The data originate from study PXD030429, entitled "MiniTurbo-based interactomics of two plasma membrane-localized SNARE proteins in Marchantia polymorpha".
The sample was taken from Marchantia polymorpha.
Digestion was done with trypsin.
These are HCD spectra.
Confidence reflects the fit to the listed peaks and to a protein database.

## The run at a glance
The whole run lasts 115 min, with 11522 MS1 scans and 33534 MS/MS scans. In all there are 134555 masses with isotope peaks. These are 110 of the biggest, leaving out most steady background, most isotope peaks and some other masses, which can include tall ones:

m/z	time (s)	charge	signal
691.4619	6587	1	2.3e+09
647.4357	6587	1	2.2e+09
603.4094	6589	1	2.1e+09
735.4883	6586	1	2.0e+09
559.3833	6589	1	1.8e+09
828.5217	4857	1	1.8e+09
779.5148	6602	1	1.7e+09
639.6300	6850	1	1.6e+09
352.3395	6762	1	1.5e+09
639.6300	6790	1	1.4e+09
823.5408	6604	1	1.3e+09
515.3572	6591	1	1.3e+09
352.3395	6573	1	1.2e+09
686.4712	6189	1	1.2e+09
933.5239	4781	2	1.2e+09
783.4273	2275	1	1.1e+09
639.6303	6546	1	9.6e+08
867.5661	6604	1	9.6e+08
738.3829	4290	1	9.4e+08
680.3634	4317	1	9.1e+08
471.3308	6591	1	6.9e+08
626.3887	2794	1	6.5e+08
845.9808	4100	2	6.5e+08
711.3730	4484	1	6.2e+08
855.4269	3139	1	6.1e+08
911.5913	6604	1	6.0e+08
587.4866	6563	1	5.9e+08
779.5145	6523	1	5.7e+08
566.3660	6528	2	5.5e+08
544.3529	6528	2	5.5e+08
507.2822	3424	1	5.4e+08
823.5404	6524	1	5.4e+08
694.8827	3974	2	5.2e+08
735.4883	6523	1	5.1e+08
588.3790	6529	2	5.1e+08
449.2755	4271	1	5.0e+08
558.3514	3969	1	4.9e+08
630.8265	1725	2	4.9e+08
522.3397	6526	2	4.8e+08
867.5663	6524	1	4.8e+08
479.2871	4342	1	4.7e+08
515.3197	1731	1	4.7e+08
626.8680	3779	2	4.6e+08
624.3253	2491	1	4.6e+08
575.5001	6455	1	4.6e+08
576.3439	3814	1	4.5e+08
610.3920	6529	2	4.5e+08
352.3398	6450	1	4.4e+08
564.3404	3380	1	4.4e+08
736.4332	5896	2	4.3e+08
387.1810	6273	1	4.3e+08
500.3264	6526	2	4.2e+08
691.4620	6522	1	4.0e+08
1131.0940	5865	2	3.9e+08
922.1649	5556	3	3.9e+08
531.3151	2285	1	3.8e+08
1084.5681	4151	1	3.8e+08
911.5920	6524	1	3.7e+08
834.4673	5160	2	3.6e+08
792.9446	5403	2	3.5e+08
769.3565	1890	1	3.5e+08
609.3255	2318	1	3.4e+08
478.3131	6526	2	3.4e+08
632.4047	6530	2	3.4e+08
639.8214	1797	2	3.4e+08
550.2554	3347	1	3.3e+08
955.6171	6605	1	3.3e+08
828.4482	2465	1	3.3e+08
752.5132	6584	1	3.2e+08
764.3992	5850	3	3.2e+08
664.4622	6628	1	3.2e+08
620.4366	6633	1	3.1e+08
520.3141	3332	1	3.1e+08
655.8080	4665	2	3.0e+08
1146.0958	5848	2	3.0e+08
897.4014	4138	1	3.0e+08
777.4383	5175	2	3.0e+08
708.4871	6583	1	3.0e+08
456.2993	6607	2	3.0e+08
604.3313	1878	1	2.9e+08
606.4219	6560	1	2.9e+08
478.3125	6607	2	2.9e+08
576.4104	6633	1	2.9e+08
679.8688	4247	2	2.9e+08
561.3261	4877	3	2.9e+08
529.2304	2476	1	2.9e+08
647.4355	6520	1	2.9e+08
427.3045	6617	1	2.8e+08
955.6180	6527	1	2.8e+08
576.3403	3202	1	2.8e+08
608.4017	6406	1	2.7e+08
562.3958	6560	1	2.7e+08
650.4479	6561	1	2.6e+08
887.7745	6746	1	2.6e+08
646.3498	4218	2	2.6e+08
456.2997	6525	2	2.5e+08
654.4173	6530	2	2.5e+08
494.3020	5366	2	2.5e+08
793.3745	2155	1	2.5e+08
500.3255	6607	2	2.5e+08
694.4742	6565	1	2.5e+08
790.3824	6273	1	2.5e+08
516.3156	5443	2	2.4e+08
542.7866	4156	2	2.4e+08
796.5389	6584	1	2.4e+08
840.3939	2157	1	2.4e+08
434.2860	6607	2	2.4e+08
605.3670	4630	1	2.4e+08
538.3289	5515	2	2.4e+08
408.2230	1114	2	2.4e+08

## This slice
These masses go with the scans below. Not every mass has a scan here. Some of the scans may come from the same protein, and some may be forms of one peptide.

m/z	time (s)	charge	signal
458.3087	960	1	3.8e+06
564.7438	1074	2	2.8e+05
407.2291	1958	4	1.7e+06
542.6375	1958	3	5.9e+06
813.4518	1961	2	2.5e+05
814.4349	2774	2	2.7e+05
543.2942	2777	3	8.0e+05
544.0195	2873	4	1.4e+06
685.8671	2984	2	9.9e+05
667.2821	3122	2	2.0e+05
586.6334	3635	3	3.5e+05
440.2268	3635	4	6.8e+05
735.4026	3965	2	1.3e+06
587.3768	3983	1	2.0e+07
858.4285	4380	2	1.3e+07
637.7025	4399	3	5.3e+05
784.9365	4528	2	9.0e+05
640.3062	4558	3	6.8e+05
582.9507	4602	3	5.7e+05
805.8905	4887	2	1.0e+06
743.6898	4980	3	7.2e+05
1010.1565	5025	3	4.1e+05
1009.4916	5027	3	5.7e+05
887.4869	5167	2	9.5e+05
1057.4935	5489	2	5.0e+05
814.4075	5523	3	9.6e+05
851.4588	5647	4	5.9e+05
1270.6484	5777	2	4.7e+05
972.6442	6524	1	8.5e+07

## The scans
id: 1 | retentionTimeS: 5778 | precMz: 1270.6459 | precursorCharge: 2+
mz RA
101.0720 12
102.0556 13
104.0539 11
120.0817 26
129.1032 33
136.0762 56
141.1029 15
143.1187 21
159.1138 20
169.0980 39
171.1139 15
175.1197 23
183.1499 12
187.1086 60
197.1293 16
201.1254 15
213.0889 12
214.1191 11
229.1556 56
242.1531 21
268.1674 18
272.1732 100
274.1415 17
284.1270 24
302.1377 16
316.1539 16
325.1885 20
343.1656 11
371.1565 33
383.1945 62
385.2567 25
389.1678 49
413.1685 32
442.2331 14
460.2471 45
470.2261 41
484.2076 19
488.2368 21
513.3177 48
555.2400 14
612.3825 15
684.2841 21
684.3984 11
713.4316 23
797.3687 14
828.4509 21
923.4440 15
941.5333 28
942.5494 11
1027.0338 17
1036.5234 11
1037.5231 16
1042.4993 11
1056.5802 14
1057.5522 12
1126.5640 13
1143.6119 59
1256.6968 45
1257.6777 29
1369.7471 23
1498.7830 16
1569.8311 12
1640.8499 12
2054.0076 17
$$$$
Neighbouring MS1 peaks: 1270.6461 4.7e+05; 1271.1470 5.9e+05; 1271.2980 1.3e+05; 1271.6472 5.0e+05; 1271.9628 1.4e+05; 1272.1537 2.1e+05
Potential peptides:
1) SVSDVPDAEAAEIISDIDTVQIPR - confident
Protein: non-specific serine/threonine protein kinase (AXG93_464s1110, A0A176WQH4)
Peak annotations:
175.1197: y1
272.1732: y2
385.2567: y3
513.3177: y4
612.3825: y5
713.4316: y6
828.4509: y7
941.5333: y8
1056.5802: y9
1143.6119: y10
1256.6968: y11
1369.7471: y12
1498.7830: y13
1569.8311: y14
1027.0338: y19^2
187.1086: b2
274.1415: b3
389.1678: b4
488.2368: b5
1126.5640: y10-17
169.0980: b2-18
371.1565: b4-18
470.2261: b5-18
159.1138: a2
197.1293: int. VP
201.1254: int. IS
213.0889: int. PD
242.1531: int. QI
284.1270: int. PDA
302.1377: int. VSD
316.1539: int. ISD
383.1945: int. VPDA
413.1685: int. PDAE
484.2076: int. PDAEA
555.2400: int. PDAEAA
101.0720: imm(Q)
102.0556: imm(E)

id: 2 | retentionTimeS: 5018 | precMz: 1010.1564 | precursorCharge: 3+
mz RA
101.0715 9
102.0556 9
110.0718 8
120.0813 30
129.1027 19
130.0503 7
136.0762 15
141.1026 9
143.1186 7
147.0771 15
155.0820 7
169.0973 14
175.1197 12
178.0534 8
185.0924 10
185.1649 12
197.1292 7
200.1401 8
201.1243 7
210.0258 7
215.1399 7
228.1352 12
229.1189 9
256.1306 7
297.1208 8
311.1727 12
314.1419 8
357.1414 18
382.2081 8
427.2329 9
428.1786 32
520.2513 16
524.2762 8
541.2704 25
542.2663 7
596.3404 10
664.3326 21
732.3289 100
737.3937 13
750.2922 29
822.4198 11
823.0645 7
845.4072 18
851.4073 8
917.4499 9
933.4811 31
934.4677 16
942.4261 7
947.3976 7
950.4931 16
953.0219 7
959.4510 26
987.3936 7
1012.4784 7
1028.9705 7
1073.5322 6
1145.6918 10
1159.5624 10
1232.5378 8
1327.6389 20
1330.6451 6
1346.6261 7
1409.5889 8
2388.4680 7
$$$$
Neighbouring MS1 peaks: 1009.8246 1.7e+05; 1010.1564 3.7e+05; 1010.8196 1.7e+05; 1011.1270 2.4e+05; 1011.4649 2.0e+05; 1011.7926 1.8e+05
Potential peptides:
1) QANINPVNVPSESSFDPASLNLPDSNGSR isolated at M+2 - probable
Protein: Uncharacterized protein (AXG93_4123s1070, A0A176WM06)
Peak annotations:
175.1197: y1
520.2513: y5
732.3289: y7
845.4072: y8
959.4510: y9
1159.5624: y11
1327.6389: y13
664.3326: y13^2
314.1419: b3
427.2329: b4
541.2704: b5
737.3937: b7
950.4931: b9
942.4261: y9-17
297.1208: b3-17
933.4811: b9-17
101.0715: a1
141.1026: int. PA-28
169.0973: int. PA
185.0924: int. PS
197.1292: int. PV
200.1401: int. NI-28
201.1243: int. SL
228.1352: int. NI
256.1306: int. PAS
311.1727: int. NPV
596.3404: int. PASLNL
102.0556: imm(E)
120.0813: imm(F)

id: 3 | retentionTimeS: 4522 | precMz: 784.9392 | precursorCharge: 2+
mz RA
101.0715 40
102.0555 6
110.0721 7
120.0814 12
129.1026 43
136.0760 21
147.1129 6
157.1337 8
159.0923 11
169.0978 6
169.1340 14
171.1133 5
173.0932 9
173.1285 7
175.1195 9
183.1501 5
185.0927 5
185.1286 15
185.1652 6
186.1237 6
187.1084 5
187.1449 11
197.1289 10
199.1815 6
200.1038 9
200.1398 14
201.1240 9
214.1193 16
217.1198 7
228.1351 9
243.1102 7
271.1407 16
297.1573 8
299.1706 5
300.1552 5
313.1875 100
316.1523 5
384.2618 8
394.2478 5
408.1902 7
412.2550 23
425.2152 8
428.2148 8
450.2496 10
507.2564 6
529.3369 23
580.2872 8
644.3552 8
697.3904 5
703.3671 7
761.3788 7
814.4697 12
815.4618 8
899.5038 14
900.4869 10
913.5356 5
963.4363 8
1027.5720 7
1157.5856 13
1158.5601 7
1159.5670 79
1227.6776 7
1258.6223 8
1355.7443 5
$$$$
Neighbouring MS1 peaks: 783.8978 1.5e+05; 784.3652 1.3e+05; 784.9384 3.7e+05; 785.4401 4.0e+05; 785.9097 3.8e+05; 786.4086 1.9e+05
Potential peptides:
1) VNGATVNVGIDPSKVV - probable
Protein: KOW domain-containing protein (AXG93_3256s1440, A0A176VK13)
Peak annotations:
529.3369: y5
644.3552: y6
814.4697: y8
913.5356: y9
1027.5720: y10
1227.6776: y12
1355.7443: y14
214.1193: b2
271.1407: b3
425.2152: b5-18
186.1237: a2

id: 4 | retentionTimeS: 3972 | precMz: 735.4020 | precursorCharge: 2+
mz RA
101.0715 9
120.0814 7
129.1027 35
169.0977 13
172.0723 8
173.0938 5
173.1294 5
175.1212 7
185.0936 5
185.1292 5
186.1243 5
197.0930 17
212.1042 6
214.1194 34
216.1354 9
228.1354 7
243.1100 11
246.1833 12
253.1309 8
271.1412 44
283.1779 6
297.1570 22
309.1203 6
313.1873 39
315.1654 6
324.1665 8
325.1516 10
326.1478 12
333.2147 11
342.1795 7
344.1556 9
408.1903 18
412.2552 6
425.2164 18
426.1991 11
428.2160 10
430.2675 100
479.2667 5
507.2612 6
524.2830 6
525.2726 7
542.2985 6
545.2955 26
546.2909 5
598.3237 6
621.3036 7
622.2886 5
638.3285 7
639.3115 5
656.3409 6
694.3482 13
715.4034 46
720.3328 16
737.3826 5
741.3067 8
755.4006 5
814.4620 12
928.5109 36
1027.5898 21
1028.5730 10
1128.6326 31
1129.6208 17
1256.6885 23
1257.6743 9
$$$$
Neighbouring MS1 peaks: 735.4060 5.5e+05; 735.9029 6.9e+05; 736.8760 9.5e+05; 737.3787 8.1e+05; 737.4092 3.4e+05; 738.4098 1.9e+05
Against scan 3, the neutral mass is about 99.07 Da lighter. Recurring here: that scan's b2 and b3. Moved by the same mass: that scan's y5 to 430.2675 (y4 here), y8 to 715.4034 (y7 here), y9 to 814.4620 (y8 here), y10 to 928.5109 (y9 here), y14 to 1256.6885 (y13 here).
Potential peptides:
1) VNGATVNVGIDPSKV - confident
Protein: KOW domain-containing protein (AXG93_3256s1440, A0A176VK13)
Peak annotations:
246.1833: y2
333.2147: y3
430.2675: y4
545.2955: y5
715.4034: y7
814.4620: y8
928.5109: y9
1027.5898: y10
1128.6326: y11
1256.6885: y13
214.1194: b2
271.1412: b3
342.1795: b4
542.2985: b6
656.3409: b7
755.4006: b8
412.2552: y4-18
197.0930: b2-17
253.1309: b3-18
324.1665: b4-18
325.1516: b4-17
425.2164: b5-18
426.1991: b5-17
524.2830: b6-18
525.2726: b6-17
638.3285: b7-18
639.3115: b7-17
186.1243: a2
172.0723: int. NG
173.0938: int. AT
185.0936: int. PS
216.1354: int. SK
243.1100: int. NGA
297.1570: int. TVN-18
313.1873: int. VNV
315.1654: int. TVN
344.1556: int. NGAT
428.2160: int. DPSK

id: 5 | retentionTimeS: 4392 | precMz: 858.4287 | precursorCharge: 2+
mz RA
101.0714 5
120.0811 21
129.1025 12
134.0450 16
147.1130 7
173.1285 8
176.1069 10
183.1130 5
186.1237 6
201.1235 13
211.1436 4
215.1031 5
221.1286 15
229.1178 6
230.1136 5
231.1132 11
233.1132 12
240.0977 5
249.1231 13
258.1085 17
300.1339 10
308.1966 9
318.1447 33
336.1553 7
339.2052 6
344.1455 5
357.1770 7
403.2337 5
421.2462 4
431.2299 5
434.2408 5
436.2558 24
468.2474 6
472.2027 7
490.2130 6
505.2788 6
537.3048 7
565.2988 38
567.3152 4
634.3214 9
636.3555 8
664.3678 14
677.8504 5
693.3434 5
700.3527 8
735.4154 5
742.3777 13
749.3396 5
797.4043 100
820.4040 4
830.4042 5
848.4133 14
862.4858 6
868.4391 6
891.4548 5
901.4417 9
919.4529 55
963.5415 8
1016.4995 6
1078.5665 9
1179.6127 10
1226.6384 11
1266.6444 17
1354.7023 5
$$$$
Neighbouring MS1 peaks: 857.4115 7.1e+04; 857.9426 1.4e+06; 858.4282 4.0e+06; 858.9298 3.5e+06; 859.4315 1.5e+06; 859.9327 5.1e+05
Potential peptides:
1) GKFTAEDVAPPLQEVD - confident
Protein: KOW domain-containing protein (AXG93_3256s1440, A0A176VK13)
Peak annotations:
134.0450: y1
233.1132: y2
490.2130: y4
700.3527: y6
797.4043: y7
868.4391: y8
186.1237: b2
434.2408: b4
505.2788: b5
634.3214: b6
749.3396: b7
848.4133: b8
919.4529: b9
1016.4995: b10
1226.6384: b12
1354.7023: b13
677.8504: b13^2
742.3777: b14^2
215.1031: y2-18
344.1455: y3-18
472.2027: y4-18
830.4042: b8-18
901.4417: b9-18
891.4548: a9
201.1235: int. EV-28
211.1436: int. PL
229.1178: int. EV
230.1136: int. QE-28
240.0977: int. QE-18
258.1085: int. QE
308.1966: int. PPL
339.2052: int. PLQ
357.1770: int. QEV
436.2558: int. PPLQ
468.2474: int. PLQE
565.2988: int. PPLQE
567.3152: int. PLQEV
664.3678: int. PPLQEV
101.0714: imm(Q)
120.0811: imm(F)
Further peaks fit a co-eluting peptide: FTSLSTDTTTTADLIK, charge 2, m/z 857.94; its peaks: y1 147.1130, b2 249.1231, b3 336.1553, y8 862.4858, y9 963.5415, y10 1078.5665, y11 1179.6127, y12 1266.6444

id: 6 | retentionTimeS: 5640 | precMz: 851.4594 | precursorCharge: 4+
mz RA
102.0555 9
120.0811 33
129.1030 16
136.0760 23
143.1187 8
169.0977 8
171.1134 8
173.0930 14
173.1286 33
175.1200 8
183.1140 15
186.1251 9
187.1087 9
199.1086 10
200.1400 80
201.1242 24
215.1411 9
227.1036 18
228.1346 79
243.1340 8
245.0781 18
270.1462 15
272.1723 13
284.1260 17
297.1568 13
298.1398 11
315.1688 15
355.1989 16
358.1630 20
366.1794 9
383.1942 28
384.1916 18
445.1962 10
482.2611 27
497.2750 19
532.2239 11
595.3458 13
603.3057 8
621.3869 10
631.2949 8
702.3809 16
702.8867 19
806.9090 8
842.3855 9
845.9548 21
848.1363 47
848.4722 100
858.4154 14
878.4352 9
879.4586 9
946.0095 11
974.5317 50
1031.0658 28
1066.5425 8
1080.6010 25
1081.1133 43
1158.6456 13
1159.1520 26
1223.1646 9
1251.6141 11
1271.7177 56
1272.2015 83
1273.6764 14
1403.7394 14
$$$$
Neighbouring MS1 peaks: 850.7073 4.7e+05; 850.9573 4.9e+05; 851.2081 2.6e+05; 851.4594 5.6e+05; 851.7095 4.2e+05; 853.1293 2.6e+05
Potential peptides:
1) NLSSLEDVPEGVVIGSISSLPKEAVEEHVLPR isolated at M+3 - probable
Protein: Uncharacterized protein (AXG93_4123s1070, A0A176WM06)
Peak annotations:
175.1200: y1
272.1723: y2
621.3869: y5
879.4586: y7
1403.7394: y12
702.3809: y12^2
845.9548: y15^2
946.0095: y17^2
974.5317: y18^2
1031.0658: y19^2
1080.6010: y20^2
1158.6456: y22^2
1223.1646: y23^2
1271.7177: y24^2
848.1363: y24^3
228.1346: b2
315.1688: b3
858.4154: b8
297.1568: b3-18
298.1398: b3-17
384.1916: b4-18
497.2750: b5-18
200.1400: a2
143.1187: int. IG-28
171.1134: int. IG
173.1286: int. LS-28
183.1140: int. LS-18
199.1086: int. PE-28
201.1242: int. LS
227.1036: int. PE
243.1340: int. LE
245.0781: int. ED
355.1989: int. PKE
383.1942: int. VPEG
482.2611: int. PEGVV
595.3458: int. PEGVVI
102.0555: imm(E)
702.8867: y12^2 isotope
848.4722: y24^3 isotope
1159.1520: y22^2 isotope

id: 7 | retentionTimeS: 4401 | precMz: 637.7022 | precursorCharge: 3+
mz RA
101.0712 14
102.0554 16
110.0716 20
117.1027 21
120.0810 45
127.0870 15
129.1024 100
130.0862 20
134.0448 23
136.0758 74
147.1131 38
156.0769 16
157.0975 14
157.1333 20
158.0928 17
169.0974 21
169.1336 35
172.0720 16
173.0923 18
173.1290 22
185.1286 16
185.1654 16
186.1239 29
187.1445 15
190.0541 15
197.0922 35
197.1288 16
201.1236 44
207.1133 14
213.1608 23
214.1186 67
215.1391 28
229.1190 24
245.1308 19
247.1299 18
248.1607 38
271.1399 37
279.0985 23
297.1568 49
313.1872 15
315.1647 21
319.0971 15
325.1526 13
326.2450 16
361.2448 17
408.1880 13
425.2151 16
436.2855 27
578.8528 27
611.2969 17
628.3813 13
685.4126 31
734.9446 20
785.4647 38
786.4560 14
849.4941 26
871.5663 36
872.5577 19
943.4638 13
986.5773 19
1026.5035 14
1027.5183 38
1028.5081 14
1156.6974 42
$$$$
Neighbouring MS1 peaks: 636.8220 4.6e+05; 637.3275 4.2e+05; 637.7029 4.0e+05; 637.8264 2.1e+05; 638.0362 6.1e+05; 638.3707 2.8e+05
Against scan 3, this peptide measures about 342.22 Da heavier. Shared peaks include scan 3's b2 and b3. Moved by the same mass: that scan's y5 to 871.5663 (y8 here), y6 to 986.5773 (y9 here), y8 to 1156.6974 (y11 here).
Potential peptides:
1) VNGATVNVGIDPSKVVITK - confident
Protein: KOW domain-containing protein (AXG93_3256s1440, A0A176VK13)
Peak annotations:
147.1131: y1
248.1607: y2
361.2448: y3
871.5663: y8
436.2855: y8^2
986.5773: y9
1156.6974: y11
578.8528: y11^2
628.3813: y12^2
685.4126: y13^2
734.9446: y14^2
785.4647: y15^2
849.4941: y17^2
214.1186: b2
271.1399: b3
129.1024: y1-18
130.0862: y1-17
197.0922: b2-17
325.1526: b4-17
425.2151: b5-18
186.1239: a2
297.1568: int. TVN-18
313.1872: int. VNV
315.1647: int. TVN

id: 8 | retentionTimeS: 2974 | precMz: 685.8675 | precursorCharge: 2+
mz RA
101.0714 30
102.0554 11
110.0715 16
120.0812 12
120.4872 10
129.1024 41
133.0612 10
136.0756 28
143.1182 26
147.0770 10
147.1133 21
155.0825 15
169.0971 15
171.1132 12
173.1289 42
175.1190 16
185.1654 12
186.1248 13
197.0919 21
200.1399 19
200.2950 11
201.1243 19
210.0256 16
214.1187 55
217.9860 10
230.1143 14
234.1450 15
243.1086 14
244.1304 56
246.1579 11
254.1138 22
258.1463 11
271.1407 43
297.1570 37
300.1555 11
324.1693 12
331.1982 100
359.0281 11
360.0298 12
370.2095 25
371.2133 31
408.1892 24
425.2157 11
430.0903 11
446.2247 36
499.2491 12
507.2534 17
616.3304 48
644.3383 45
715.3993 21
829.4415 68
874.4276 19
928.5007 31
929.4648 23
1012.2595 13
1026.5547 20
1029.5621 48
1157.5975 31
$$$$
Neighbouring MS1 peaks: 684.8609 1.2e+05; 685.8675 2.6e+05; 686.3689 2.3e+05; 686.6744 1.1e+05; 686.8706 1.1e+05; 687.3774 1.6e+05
Relative to scan 4, the neutral mass is about 99.07 Da lighter. Recurring here: scan 4's b2 and b3. Shifted by that mass: scan 4's y2 to 147.1133 (y1 here), y3 to 234.1450 (y2 here), y4 to 331.1982 (y3 here), y5 to 446.2247 (y4 here), y7 to 616.3304 (y6 here).
Potential peptides:
1) VNGATVNVGIDPSK - confident
Protein: KOW domain-containing protein (AXG93_3256s1440, A0A176VK13)
Peak annotations:
147.1133: y1
234.1450: y2
331.1982: y3
446.2247: y4
616.3304: y6
715.3993: y7
829.4415: y8
1029.5621: y10
214.1187: b2
271.1407: b3
129.1024: y1-18
197.0919: b2-17
254.1138: b3-17
324.1693: b4-18
425.2157: b5-18
186.1248: a2
143.1182: int. GI-28
171.1132: int. GI
173.1289: int. TV-28
201.1243: int. TV
230.1143: int. GAT
243.1086: int. NGA
370.2095: int. VNVG

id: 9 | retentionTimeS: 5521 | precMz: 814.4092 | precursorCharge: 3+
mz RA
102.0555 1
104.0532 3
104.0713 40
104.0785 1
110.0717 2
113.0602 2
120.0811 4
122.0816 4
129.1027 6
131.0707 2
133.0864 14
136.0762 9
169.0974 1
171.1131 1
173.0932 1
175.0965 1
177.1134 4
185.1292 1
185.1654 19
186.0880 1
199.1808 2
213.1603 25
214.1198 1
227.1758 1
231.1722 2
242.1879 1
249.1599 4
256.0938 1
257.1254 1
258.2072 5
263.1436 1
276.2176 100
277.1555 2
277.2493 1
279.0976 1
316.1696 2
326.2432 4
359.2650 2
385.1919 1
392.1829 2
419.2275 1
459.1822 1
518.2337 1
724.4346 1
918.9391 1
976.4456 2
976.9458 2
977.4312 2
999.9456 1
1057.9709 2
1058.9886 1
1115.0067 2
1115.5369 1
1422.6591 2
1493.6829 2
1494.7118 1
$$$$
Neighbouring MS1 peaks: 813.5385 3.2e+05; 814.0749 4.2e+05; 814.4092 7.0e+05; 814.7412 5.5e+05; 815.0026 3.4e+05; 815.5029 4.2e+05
Potential peptides:
1) VLLYDSANAASSDDFFHDLKIV isolated at M+1 - probable
Protein: non-specific serine/threonine protein kinase (AXG93_464s1110, A0A176WQH4)
Peak annotations:
231.1722: y2
359.2650: y3
724.4346: y6
918.9391: y17^2
976.4456: y18^2
1057.9709: y19^2
213.1603: b2
326.2432: b3
1422.6591: b14
185.1654: a2
257.1254: int. ANA
392.1829: int. LYD
110.0717: imm(H)
120.0811: imm(F)
136.0762: imm(Y)
976.9458: y18^2 isotope

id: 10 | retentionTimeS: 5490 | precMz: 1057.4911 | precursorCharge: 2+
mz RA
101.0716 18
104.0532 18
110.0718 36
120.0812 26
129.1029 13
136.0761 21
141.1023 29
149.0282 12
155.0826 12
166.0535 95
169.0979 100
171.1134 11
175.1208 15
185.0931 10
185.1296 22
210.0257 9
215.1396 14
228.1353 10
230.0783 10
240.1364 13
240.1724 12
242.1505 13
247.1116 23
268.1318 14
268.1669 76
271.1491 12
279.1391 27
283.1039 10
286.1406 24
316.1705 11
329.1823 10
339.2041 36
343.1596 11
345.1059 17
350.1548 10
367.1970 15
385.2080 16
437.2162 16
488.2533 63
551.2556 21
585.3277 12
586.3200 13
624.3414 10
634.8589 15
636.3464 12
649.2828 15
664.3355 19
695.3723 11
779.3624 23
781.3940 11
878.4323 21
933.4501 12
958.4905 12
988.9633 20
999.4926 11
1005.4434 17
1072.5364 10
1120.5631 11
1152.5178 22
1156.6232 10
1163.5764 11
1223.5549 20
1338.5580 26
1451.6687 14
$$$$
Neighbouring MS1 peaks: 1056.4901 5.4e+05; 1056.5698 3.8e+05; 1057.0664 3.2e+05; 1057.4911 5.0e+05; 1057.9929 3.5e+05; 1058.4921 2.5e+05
Potential peptides:
1) LAMFAEIDAFDLQSEEER - confident
Protein: non-specific serine/threonine protein kinase (AXG93_464s1110, A0A176WQH4)
Peak annotations:
175.1208: y1
649.2828: y5
1005.4434: y8
1152.5178: y9
1223.5549: y10
1338.5580: y11
1451.6687: y12
185.1296: b2
316.1705: b3
101.0716: imm(Q)
104.0532: imm(M)
120.0812: imm(F)

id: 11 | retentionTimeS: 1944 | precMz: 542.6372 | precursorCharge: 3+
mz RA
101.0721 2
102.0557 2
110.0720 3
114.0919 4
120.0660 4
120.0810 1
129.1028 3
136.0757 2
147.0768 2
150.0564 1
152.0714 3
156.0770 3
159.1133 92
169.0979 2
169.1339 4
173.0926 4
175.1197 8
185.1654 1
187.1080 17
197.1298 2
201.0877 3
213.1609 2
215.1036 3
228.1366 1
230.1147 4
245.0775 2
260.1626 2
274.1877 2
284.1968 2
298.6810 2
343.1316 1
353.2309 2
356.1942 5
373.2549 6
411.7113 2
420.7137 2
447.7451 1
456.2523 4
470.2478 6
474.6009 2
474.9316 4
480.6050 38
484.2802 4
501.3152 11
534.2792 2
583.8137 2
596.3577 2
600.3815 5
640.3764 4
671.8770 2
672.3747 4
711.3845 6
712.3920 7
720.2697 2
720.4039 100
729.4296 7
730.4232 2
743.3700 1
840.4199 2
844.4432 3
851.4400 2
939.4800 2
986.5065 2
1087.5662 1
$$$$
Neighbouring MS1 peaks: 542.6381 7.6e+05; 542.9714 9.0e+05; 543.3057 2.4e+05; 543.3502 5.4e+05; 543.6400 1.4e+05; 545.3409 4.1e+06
Potential peptides:
1) SVPVRKDDEVQVVR - confident
Protein: KOW domain-containing protein (AXG93_3256s1440, A0A176VK13)
Peak annotations:
175.1197: y1
274.1877: y2
373.2549: y3
501.3152: y4
600.3815: y5
729.4296: y6
844.4432: y7
1087.5662: y9
671.8770: y11^2
720.4039: y12^2
480.6050: y12^3
187.1080: b2
712.3920: y6-17
169.0979: b2-18
159.1133: a2
169.1339: int. VP-28
197.1298: int. VP
228.1366: int. VQ
245.0775: int. DE
353.2309: int. PVR
711.3845: int. PVRKDD
101.0721: imm(Q)
102.0557: imm(E)
672.3747: y11^2 isotope

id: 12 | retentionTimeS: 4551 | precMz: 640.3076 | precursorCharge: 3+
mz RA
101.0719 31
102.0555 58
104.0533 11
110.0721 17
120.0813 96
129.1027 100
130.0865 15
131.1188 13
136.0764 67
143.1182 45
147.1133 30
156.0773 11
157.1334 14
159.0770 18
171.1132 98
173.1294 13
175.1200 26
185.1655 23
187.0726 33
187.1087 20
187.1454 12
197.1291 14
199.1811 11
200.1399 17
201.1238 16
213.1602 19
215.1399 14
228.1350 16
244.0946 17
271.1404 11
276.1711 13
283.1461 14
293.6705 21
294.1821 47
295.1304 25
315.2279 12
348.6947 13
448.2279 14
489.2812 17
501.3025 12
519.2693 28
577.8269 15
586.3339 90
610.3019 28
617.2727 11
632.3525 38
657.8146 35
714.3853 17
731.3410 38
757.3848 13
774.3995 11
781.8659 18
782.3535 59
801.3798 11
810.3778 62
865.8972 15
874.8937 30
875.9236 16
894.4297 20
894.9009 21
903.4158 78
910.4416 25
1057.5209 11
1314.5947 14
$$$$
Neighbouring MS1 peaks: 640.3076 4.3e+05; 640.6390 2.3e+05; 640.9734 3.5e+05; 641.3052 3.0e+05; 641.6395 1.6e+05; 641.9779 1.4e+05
Potential peptides:
1) LGEGTFGEAFKGDGC[+57.0215]VFK - confident
Protein: non-specific serine/threonine protein kinase (AXG93_464s1110, A0A176WQH4)
Peak annotations:
147.1133: y1
294.1821: y2
197.1291: y3^2
610.3019: y5
782.3535: y7
910.4416: y8
1057.5209: y9
1314.5947: y12
657.8146: y12^2
731.3410: y13^2
781.8659: y14^2
810.3778: y15^2
874.8937: y16^2
903.4158: y17^2
171.1132: b2
129.1027: y1-18
130.0865: y1-17
276.1711: y2-18
801.3798: y15-18^2
865.8972: y16-18^2
894.9009: y17-17^2
143.1182: a2
159.0770: int. GT
187.0726: int. GE
244.0946: int. GEG
102.0555: imm(E)
120.0813: imm(F)

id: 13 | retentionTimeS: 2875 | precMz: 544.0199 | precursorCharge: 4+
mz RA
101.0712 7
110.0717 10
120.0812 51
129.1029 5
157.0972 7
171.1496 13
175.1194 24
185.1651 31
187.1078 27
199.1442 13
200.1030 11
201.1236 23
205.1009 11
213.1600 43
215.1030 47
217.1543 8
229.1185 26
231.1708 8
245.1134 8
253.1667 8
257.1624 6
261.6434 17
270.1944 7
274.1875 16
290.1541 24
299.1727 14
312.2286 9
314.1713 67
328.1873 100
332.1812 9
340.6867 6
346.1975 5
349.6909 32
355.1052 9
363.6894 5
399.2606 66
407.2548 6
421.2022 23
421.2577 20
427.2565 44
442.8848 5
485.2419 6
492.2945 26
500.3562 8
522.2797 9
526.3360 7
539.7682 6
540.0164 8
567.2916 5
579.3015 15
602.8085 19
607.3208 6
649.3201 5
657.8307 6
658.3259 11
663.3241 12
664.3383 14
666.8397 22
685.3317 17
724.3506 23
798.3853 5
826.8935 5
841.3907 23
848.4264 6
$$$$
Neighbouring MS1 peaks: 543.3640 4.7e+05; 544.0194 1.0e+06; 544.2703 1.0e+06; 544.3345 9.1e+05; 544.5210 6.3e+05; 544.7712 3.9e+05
Potential peptides:
1) LRHDGFDQAREPSGDAFVR - confident
Protein: non-specific serine/threonine protein kinase (AXG93_464s1110, A0A176WQH4)
Peak annotations:
175.1194: y1
274.1875: y2
421.2577: y3
492.2945: y4
607.3208: y5
664.3383: y6
848.4264: y8
567.2916: y10^2
602.8085: y11^2
666.8397: y12^2
724.3506: y13^2
270.1944: b2
407.2548: b3
522.2797: b4
261.6434: b4^2
579.3015: b5
290.1541: b5^2
363.6894: b6^2
841.3907: b7
421.2022: b7^2
663.3241: b11^2
257.1624: y2-17
657.8307: y12-18^2
658.3259: y12-17^2
253.1667: b2-17
539.7682: p-17^4
101.0712: imm(Q)
110.0717: imm(H)
120.0812: imm(F)
540.0164: p-17^4 isotope

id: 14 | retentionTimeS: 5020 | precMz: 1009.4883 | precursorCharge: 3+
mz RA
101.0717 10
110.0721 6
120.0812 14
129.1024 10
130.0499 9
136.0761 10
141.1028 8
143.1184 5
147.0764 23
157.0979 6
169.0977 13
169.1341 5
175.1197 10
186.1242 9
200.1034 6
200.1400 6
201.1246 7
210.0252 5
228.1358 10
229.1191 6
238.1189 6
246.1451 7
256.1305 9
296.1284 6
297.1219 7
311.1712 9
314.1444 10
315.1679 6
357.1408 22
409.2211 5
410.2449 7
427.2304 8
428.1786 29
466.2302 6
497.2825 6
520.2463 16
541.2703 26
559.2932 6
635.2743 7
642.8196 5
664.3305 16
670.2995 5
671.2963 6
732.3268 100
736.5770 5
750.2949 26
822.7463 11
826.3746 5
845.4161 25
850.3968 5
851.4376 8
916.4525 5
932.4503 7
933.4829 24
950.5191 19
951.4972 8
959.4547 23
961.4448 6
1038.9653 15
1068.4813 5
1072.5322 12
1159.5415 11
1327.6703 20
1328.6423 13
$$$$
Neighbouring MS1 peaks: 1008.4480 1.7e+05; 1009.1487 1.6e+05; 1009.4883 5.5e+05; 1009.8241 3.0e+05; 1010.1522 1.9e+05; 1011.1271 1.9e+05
Potential peptides:
1) QANINPVNVPSESSFDPASLNLPDSNGSR - confident
Protein: Uncharacterized protein (AXG93_4123s1070, A0A176WM06)
Peak annotations:
175.1197: y1
520.2463: y5
635.2743: y6
732.3268: y7
845.4161: y8
959.4547: y9
1072.5322: y10
1327.6703: y13
664.3305: y13^2
1038.9653: y20^2
200.1034: b2
314.1444: b3
427.2304: b4
541.2703: b5
851.4376: b8
950.5191: b9
297.1219: b3-17
409.2211: b4-18
933.4829: b9-17
101.0717: a1
141.1028: int. PA-28
169.0977: int. PA
200.1400: int. NI-28
201.1246: int. SL
228.1358: int. NI
238.1189: int. PAS-18
256.1305: int. PAS
311.1712: int. NPV
315.1679: int. SLN
120.0812: imm(F)

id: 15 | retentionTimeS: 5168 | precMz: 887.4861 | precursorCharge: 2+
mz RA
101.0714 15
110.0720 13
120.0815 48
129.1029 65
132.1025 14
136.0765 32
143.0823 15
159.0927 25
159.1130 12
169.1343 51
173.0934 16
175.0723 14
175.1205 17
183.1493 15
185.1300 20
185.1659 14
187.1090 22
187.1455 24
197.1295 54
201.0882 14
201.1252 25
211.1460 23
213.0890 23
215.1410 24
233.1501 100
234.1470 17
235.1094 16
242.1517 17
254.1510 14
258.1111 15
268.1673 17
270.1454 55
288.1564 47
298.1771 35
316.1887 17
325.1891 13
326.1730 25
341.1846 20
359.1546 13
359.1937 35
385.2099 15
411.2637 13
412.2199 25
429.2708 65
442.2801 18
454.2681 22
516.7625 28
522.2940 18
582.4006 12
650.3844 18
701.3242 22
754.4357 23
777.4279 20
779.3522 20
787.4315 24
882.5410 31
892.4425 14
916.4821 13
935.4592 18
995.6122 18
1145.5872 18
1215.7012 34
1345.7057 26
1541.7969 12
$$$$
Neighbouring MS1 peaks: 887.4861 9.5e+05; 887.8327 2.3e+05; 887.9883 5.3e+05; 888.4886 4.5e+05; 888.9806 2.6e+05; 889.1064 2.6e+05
Potential peptides:
1) SSLAAEGYIKPDLPVTI - confident
Protein: Uncharacterized protein (AXG93_4123s1070, A0A176WM06)
Peak annotations:
132.1025: y1
233.1501: y2
429.2708: y4
754.4357: y7
882.5410: y8
995.6122: y9
1215.7012: y11
175.0723: b2
288.1564: b3
359.1937: b4
779.3522: b8
892.4425: b9
1345.7057: b13
215.1410: y2-18
411.2637: y4-18
270.1454: b3-18
341.1846: b4-18
412.2199: b5-18
258.1111: int. AEG
298.1771: int. PVT
326.1730: int. PDL
385.2099: int. LAAE
454.2681: int. IKPD
522.2940: int. PDLPV
136.0765: imm(Y)

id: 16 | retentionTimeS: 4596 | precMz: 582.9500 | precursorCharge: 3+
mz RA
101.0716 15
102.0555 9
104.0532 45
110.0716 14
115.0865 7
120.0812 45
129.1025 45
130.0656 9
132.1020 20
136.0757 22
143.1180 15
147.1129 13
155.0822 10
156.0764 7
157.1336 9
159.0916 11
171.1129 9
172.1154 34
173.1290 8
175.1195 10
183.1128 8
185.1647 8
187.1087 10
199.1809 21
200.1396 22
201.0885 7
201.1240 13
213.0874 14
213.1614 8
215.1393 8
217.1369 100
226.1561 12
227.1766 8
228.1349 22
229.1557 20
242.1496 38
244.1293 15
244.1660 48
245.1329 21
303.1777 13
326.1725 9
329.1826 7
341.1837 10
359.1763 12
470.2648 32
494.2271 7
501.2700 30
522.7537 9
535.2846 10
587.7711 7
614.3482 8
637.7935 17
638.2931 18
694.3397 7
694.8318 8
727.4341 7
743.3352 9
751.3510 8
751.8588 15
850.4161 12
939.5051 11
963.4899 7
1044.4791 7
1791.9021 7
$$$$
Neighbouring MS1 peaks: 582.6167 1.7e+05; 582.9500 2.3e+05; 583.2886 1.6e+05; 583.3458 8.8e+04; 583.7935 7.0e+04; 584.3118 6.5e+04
Potential peptides:
1) MLNLTEGHWEGSFPK isolated at M+1 - confident
Protein: non-specific serine/threonine protein kinase (AXG93_464s1110, A0A176WQH4)
Peak annotations:
147.1129: y1
244.1660: y2
535.2846: y5
850.4161: y7
1044.4791: y9
522.7537: y9^2
637.7935: y11^2
694.3397: y12^2
751.3510: y13^2
245.1329: b2
359.1763: b3
129.1025: y1-18
226.1561: y2-18
743.3352: b13-17^2
217.1369: a2
329.1826: int. NLT
102.0555: imm(E)
104.0532: imm(M)
110.0716: imm(H)
120.0812: imm(F)
159.0916: imm(W)
638.2931: y11^2 isotope
751.8588: y13^2 isotope

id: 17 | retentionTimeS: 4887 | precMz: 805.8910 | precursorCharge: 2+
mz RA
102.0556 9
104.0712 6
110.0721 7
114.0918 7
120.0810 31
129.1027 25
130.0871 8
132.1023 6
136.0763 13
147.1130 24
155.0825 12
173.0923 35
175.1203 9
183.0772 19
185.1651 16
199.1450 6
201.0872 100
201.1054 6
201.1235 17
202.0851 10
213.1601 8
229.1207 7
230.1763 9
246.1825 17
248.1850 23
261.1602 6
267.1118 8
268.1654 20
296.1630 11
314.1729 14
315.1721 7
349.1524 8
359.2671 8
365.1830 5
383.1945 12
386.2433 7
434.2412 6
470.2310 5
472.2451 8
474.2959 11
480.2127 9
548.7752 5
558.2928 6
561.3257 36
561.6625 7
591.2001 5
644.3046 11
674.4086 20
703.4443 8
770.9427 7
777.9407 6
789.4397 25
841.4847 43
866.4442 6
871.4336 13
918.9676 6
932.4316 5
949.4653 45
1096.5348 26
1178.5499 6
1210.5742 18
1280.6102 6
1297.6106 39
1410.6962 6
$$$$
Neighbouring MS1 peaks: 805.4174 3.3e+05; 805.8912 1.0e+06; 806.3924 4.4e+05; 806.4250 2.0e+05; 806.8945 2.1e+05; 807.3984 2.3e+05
Potential peptides:
1) EAISNFC[+57.0215]DISDIVK - confident
Protein: non-specific serine/threonine protein kinase (AXG93_464s1110, A0A176WQH4)
Peak annotations:
147.1130: y1
246.1825: y2
359.2671: y3
474.2959: y4
561.3257: y5
674.4086: y6
789.4397: y7
949.4653: y8
1096.5348: y9
548.7752: y9^2
1210.5742: y10
1297.6106: y11
1410.6962: y12
201.0872: b2
314.1729: b3
129.1027: y1-18
130.0871: y1-17
932.4316: y8-17
183.0772: b2-18
296.1630: b3-18
383.1945: b4-18
644.3046: b6-18
102.0556: a1
173.0923: a2
185.1651: int. IV-28
201.1235: int. IS
213.1601: int. IV
229.1207: int. DI
349.1524: int. SNF
120.0810: imm(F)

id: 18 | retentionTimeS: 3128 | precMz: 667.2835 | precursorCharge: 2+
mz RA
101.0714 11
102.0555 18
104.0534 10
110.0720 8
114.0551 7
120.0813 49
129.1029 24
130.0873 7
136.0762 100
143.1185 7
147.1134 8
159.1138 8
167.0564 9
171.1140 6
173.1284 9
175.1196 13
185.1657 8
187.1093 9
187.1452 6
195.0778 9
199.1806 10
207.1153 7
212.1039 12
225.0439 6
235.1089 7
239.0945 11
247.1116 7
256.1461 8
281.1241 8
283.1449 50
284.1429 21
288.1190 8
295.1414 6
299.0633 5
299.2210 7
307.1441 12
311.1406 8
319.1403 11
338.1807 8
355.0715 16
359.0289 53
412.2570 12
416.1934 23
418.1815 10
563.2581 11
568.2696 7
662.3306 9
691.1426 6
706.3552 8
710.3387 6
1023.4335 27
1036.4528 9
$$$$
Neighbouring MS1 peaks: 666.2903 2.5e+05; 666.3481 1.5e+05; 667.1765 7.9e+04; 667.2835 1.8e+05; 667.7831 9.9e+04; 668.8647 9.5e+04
Potential peptides:
1) YFDDMVQQC[+57.0215]K - likely
Protein: T-complex protein 1 subunit epsilon (AXG93_392s1240, A0A176WSJ9), if the peptide is right
Peak annotations:
147.1134: y1
307.1441: y2
563.2581: y4
662.3306: y5
1023.4335: y8
311.1406: b2
129.1029: y1-18
130.0873: y1-17
418.1815: y3-17
283.1449: a2
101.0714: imm(Q)
104.0534: imm(M)
120.0813: imm(F)
136.0762: imm(Y)

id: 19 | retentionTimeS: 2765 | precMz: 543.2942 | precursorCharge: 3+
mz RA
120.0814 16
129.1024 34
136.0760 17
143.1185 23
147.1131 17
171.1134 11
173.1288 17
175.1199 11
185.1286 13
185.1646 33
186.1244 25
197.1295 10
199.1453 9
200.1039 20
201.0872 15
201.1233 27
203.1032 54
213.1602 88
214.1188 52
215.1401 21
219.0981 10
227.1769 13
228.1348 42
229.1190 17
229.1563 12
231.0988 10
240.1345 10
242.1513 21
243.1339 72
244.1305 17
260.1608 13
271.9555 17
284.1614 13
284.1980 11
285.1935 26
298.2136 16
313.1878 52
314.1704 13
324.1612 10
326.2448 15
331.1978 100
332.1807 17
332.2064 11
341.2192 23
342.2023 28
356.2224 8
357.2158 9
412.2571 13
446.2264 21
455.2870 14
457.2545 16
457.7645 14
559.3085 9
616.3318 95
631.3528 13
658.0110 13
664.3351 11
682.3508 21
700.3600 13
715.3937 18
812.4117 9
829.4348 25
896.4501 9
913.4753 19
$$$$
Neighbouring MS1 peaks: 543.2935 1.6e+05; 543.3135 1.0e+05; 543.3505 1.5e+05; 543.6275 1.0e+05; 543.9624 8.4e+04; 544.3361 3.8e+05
Compared with scan 8, the neutral mass is about 257.14 Da heavier. Recurring here: scan 8's y1, y3, y4, y6, y7 and y8.
Potential peptides:
1) EKVNGATVNVGIDPSK - confident
Protein: KOW domain-containing protein (AXG93_3256s1440, A0A176VK13)
Peak annotations:
147.1131: y1
331.1978: y3
446.2264: y4
559.3085: y5
616.3318: y6
715.3937: y7
829.4348: y8
357.2158: b3
700.3600: b7
913.4753: b9
129.1024: y1-18
313.1878: y3-18
314.1704: y3-17
812.4117: y8-17
240.1345: b2-18
682.3508: b7-18
896.4501: b9-17

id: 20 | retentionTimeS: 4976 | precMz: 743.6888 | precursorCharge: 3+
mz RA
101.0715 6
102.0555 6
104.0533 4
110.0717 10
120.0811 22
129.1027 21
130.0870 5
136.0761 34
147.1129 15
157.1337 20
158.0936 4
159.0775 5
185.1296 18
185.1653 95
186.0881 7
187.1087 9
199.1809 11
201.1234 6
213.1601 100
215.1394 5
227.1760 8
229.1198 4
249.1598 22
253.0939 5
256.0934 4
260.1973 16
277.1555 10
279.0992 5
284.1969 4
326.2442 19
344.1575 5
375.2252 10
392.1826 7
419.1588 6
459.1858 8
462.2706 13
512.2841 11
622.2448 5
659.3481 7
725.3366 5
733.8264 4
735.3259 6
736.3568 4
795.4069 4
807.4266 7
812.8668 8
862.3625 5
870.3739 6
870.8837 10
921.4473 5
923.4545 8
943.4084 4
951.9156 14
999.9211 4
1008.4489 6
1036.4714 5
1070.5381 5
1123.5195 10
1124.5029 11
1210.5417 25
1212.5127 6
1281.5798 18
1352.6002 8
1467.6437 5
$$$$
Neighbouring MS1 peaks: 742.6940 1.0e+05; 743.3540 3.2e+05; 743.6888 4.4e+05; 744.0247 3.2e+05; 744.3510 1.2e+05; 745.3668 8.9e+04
Potential peptides:
1) VLLYDSANAASSDDFFHDLK isolated at M+1 - confident
Protein: non-specific serine/threonine protein kinase (AXG93_464s1110, A0A176WQH4)
Peak annotations:
147.1129: y1
260.1973: y2
375.2252: y3
512.2841: y4
659.3481: y5
921.4473: y7
1036.4714: y8
1123.5195: y9
1210.5417: y10
1281.5798: y11
1352.6002: y12
733.8264: y13^2
812.8668: y15^2
870.3739: y16^2
951.9156: y17^2
1008.4489: y18^2
213.1601: b2
326.2442: b3
129.1027: y1-18
130.0870: y1-17
943.4084: y17-17^2
185.1653: a2
158.0936: int. AN-28
159.0775: int. SA
186.0881: int. AN
199.1809: int. LL-28
201.1234: int. DL-28
227.1760: int. LL
229.1198: int. DL
249.1598: int. LY-28
253.0939: int. HD
277.1555: int. LY
279.0992: int. YD
344.1575: int. SANA
392.1826: int. LYD
110.0717: imm(H)
120.0811: imm(F)
136.0761: imm(Y)

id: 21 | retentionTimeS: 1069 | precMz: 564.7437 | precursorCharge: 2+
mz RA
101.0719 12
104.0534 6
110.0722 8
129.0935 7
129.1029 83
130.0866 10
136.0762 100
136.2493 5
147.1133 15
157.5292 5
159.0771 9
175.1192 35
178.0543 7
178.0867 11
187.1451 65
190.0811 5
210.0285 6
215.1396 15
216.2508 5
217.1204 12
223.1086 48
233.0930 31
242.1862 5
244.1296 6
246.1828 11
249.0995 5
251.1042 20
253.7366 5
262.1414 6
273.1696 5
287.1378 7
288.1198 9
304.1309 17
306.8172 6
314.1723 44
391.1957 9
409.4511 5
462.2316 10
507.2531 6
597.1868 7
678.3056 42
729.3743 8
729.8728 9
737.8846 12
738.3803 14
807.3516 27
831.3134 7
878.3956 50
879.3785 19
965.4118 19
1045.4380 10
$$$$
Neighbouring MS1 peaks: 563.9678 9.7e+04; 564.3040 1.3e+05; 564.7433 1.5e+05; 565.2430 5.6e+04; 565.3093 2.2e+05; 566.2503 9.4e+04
Potential peptides:
1) YSAESEASER - confident
Protein: non-specific serine/threonine protein kinase (AXG93_464s1110, A0A176WQH4)
Peak annotations:
175.1192: y1
391.1957: y3
462.2316: y4
678.3056: y6
807.3516: y7
878.3956: y8
965.4118: y9
251.1042: b2
287.1378: y2-17
233.0930: b2-18
304.1309: b3-18
223.1086: a2
159.0771: int. SA
288.1198: int. SAE
136.0762: imm(Y)

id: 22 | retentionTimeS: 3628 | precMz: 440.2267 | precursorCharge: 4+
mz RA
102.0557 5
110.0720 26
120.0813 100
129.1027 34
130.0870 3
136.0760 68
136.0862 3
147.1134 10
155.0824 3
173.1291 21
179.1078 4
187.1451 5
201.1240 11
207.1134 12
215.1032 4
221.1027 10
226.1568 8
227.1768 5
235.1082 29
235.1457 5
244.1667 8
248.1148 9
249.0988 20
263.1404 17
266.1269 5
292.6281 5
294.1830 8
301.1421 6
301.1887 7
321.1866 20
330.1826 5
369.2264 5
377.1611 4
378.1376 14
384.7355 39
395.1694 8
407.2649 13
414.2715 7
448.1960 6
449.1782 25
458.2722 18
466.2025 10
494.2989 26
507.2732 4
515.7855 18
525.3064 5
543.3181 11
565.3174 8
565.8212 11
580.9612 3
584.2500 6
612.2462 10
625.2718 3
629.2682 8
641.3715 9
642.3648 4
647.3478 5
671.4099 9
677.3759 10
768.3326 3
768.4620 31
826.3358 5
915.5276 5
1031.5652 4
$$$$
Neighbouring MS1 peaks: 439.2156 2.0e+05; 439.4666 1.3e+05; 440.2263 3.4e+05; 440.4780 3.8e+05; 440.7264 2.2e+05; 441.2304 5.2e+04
Potential peptides:
1) QHEAYVDFPKELGPK - confident
Protein: non-specific serine/threonine protein kinase (AXG93_464s1110, A0A176WQH4)
Peak annotations:
147.1134: y1
244.1667: y2
301.1887: y3
414.2715: y4
543.3181: y5
671.4099: y6
768.4620: y7
384.7355: y7^2
915.5276: y8
458.2722: y8^2
515.7855: y9^2
565.3174: y10^2
266.1269: b2
395.1694: b3
466.2025: b4
629.2682: b5
129.1027: y1-18
130.0870: y1-17
226.1568: y2-18
525.3064: y5-18
507.2732: y9-17^2
248.1148: b2-18
249.0988: b2-17
377.1611: b3-18
378.1376: b3-17
448.1960: b4-18
449.1782: b4-17
612.2462: b5-17
826.3358: b7-17
155.0824: int. GP
207.1134: int. AY-28
215.1032: int. VD
235.1082: int. AY
235.1457: int. YV-28
263.1404: int. YV
102.0557: imm(E)
110.0720: imm(H)
120.0813: imm(F)
136.0760: imm(Y)

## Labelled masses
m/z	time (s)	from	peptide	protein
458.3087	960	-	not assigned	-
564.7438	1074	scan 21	YSAESEASER	non-specific serine/threonine protein kinase (A0A176WQH4)
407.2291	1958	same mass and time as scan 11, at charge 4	SVPVRKDDEVQVVR	KOW domain-containing protein (A0A176VK13)
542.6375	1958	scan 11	SVPVRKDDEVQVVR	KOW domain-containing protein (A0A176VK13)
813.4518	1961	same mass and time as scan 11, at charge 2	SVPVRKDDEVQVVR	KOW domain-containing protein (A0A176VK13)
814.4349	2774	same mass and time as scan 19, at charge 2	EKVNGATVNVGIDPSK	KOW domain-containing protein (A0A176VK13)
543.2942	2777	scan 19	EKVNGATVNVGIDPSK	KOW domain-containing protein (A0A176VK13)
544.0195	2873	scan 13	LRHDGFDQAREPSGDAFVR	non-specific serine/threonine protein kinase (A0A176WQH4)
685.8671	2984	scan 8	VNGATVNVGIDPSK	KOW domain-containing protein (A0A176VK13)
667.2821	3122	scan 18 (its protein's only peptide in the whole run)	YFDDMVQQC[+57.0215]K (uncertain)	T-complex protein 1 subunit epsilon (A0A176WSJ9), if the peptide is right (rests on one peptide)
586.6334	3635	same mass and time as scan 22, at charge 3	QHEAYVDFPKELGPK	non-specific serine/threonine protein kinase (A0A176WQH4)
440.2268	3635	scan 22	QHEAYVDFPKELGPK	non-specific serine/threonine protein kinase (A0A176WQH4)
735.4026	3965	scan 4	VNGATVNVGIDPSKV	KOW domain-containing protein (A0A176VK13)
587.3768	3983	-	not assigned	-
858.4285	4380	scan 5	GKFTAEDVAPPLQEVD	KOW domain-containing protein (A0A176VK13)
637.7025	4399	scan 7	VNGATVNVGIDPSKVVITK	KOW domain-containing protein (A0A176VK13)
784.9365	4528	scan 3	VNGATVNVGIDPSKVV	KOW domain-containing protein (A0A176VK13)
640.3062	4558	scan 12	LGEGTFGEAFKGDGC[+57.0215]VFK	non-specific serine/threonine protein kinase (A0A176WQH4)
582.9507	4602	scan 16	MLNLTEGHWEGSFPK isolated at M+1	non-specific serine/threonine protein kinase (A0A176WQH4)
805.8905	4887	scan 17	EAISNFC[+57.0215]DISDIVK	non-specific serine/threonine protein kinase (A0A176WQH4)
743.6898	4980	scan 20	VLLYDSANAASSDDFFHDLK isolated at M+1	non-specific serine/threonine protein kinase (A0A176WQH4)
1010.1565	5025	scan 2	QANINPVNVPSESSFDPASLNLPDSNGSR isolated at M+2	Uncharacterized protein (A0A176WM06)
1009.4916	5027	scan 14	QANINPVNVPSESSFDPASLNLPDSNGSR	Uncharacterized protein (A0A176WM06)
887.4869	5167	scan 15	SSLAAEGYIKPDLPVTI	Uncharacterized protein (A0A176WM06)
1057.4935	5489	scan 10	LAMFAEIDAFDLQSEEER	non-specific serine/threonine protein kinase (A0A176WQH4)
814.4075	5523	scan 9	VLLYDSANAASSDDFFHDLKIV isolated at M+1	non-specific serine/threonine protein kinase (A0A176WQH4)
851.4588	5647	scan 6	NLSSLEDVPEGVVIGSISSLPKEAVEEHVLPR isolated at M+3	Uncharacterized protein (A0A176WM06)
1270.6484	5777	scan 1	SVSDVPDAEAAEIISDIDTVQIPR	non-specific serine/threonine protein kinase (A0A176WQH4)
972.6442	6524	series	probably an ethoxylated polymer, in a series with steps of C2H4O	-

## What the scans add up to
- Scans 1, 9, 10, 12, 13, 16, 17, 20, 21 and 22: 10 peptides of non-specific serine/threonine protein kinase (AXG93_464s1110, A0A176WQH4). These scans cover residues 103-126, 231-248, 254-268, 330-348, 377-386, 507-538, 759-773 and 809-830 of its 830 residues.
- Scans 2, 6, 14 and 15: 3 peptides of Uncharacterized protein (AXG93_4123s1070, A0A176WM06). These scans cover residues 176-204, 215-246 and 555-571 of its 571 residues.
- Scans 3, 4, 5, 7, 8, 11 and 19: 7 peptides of KOW domain-containing protein (AXG93_3256s1440, A0A176VK13). These scans cover residues 103-116, 144-164 and 189-204 of its 204 residues.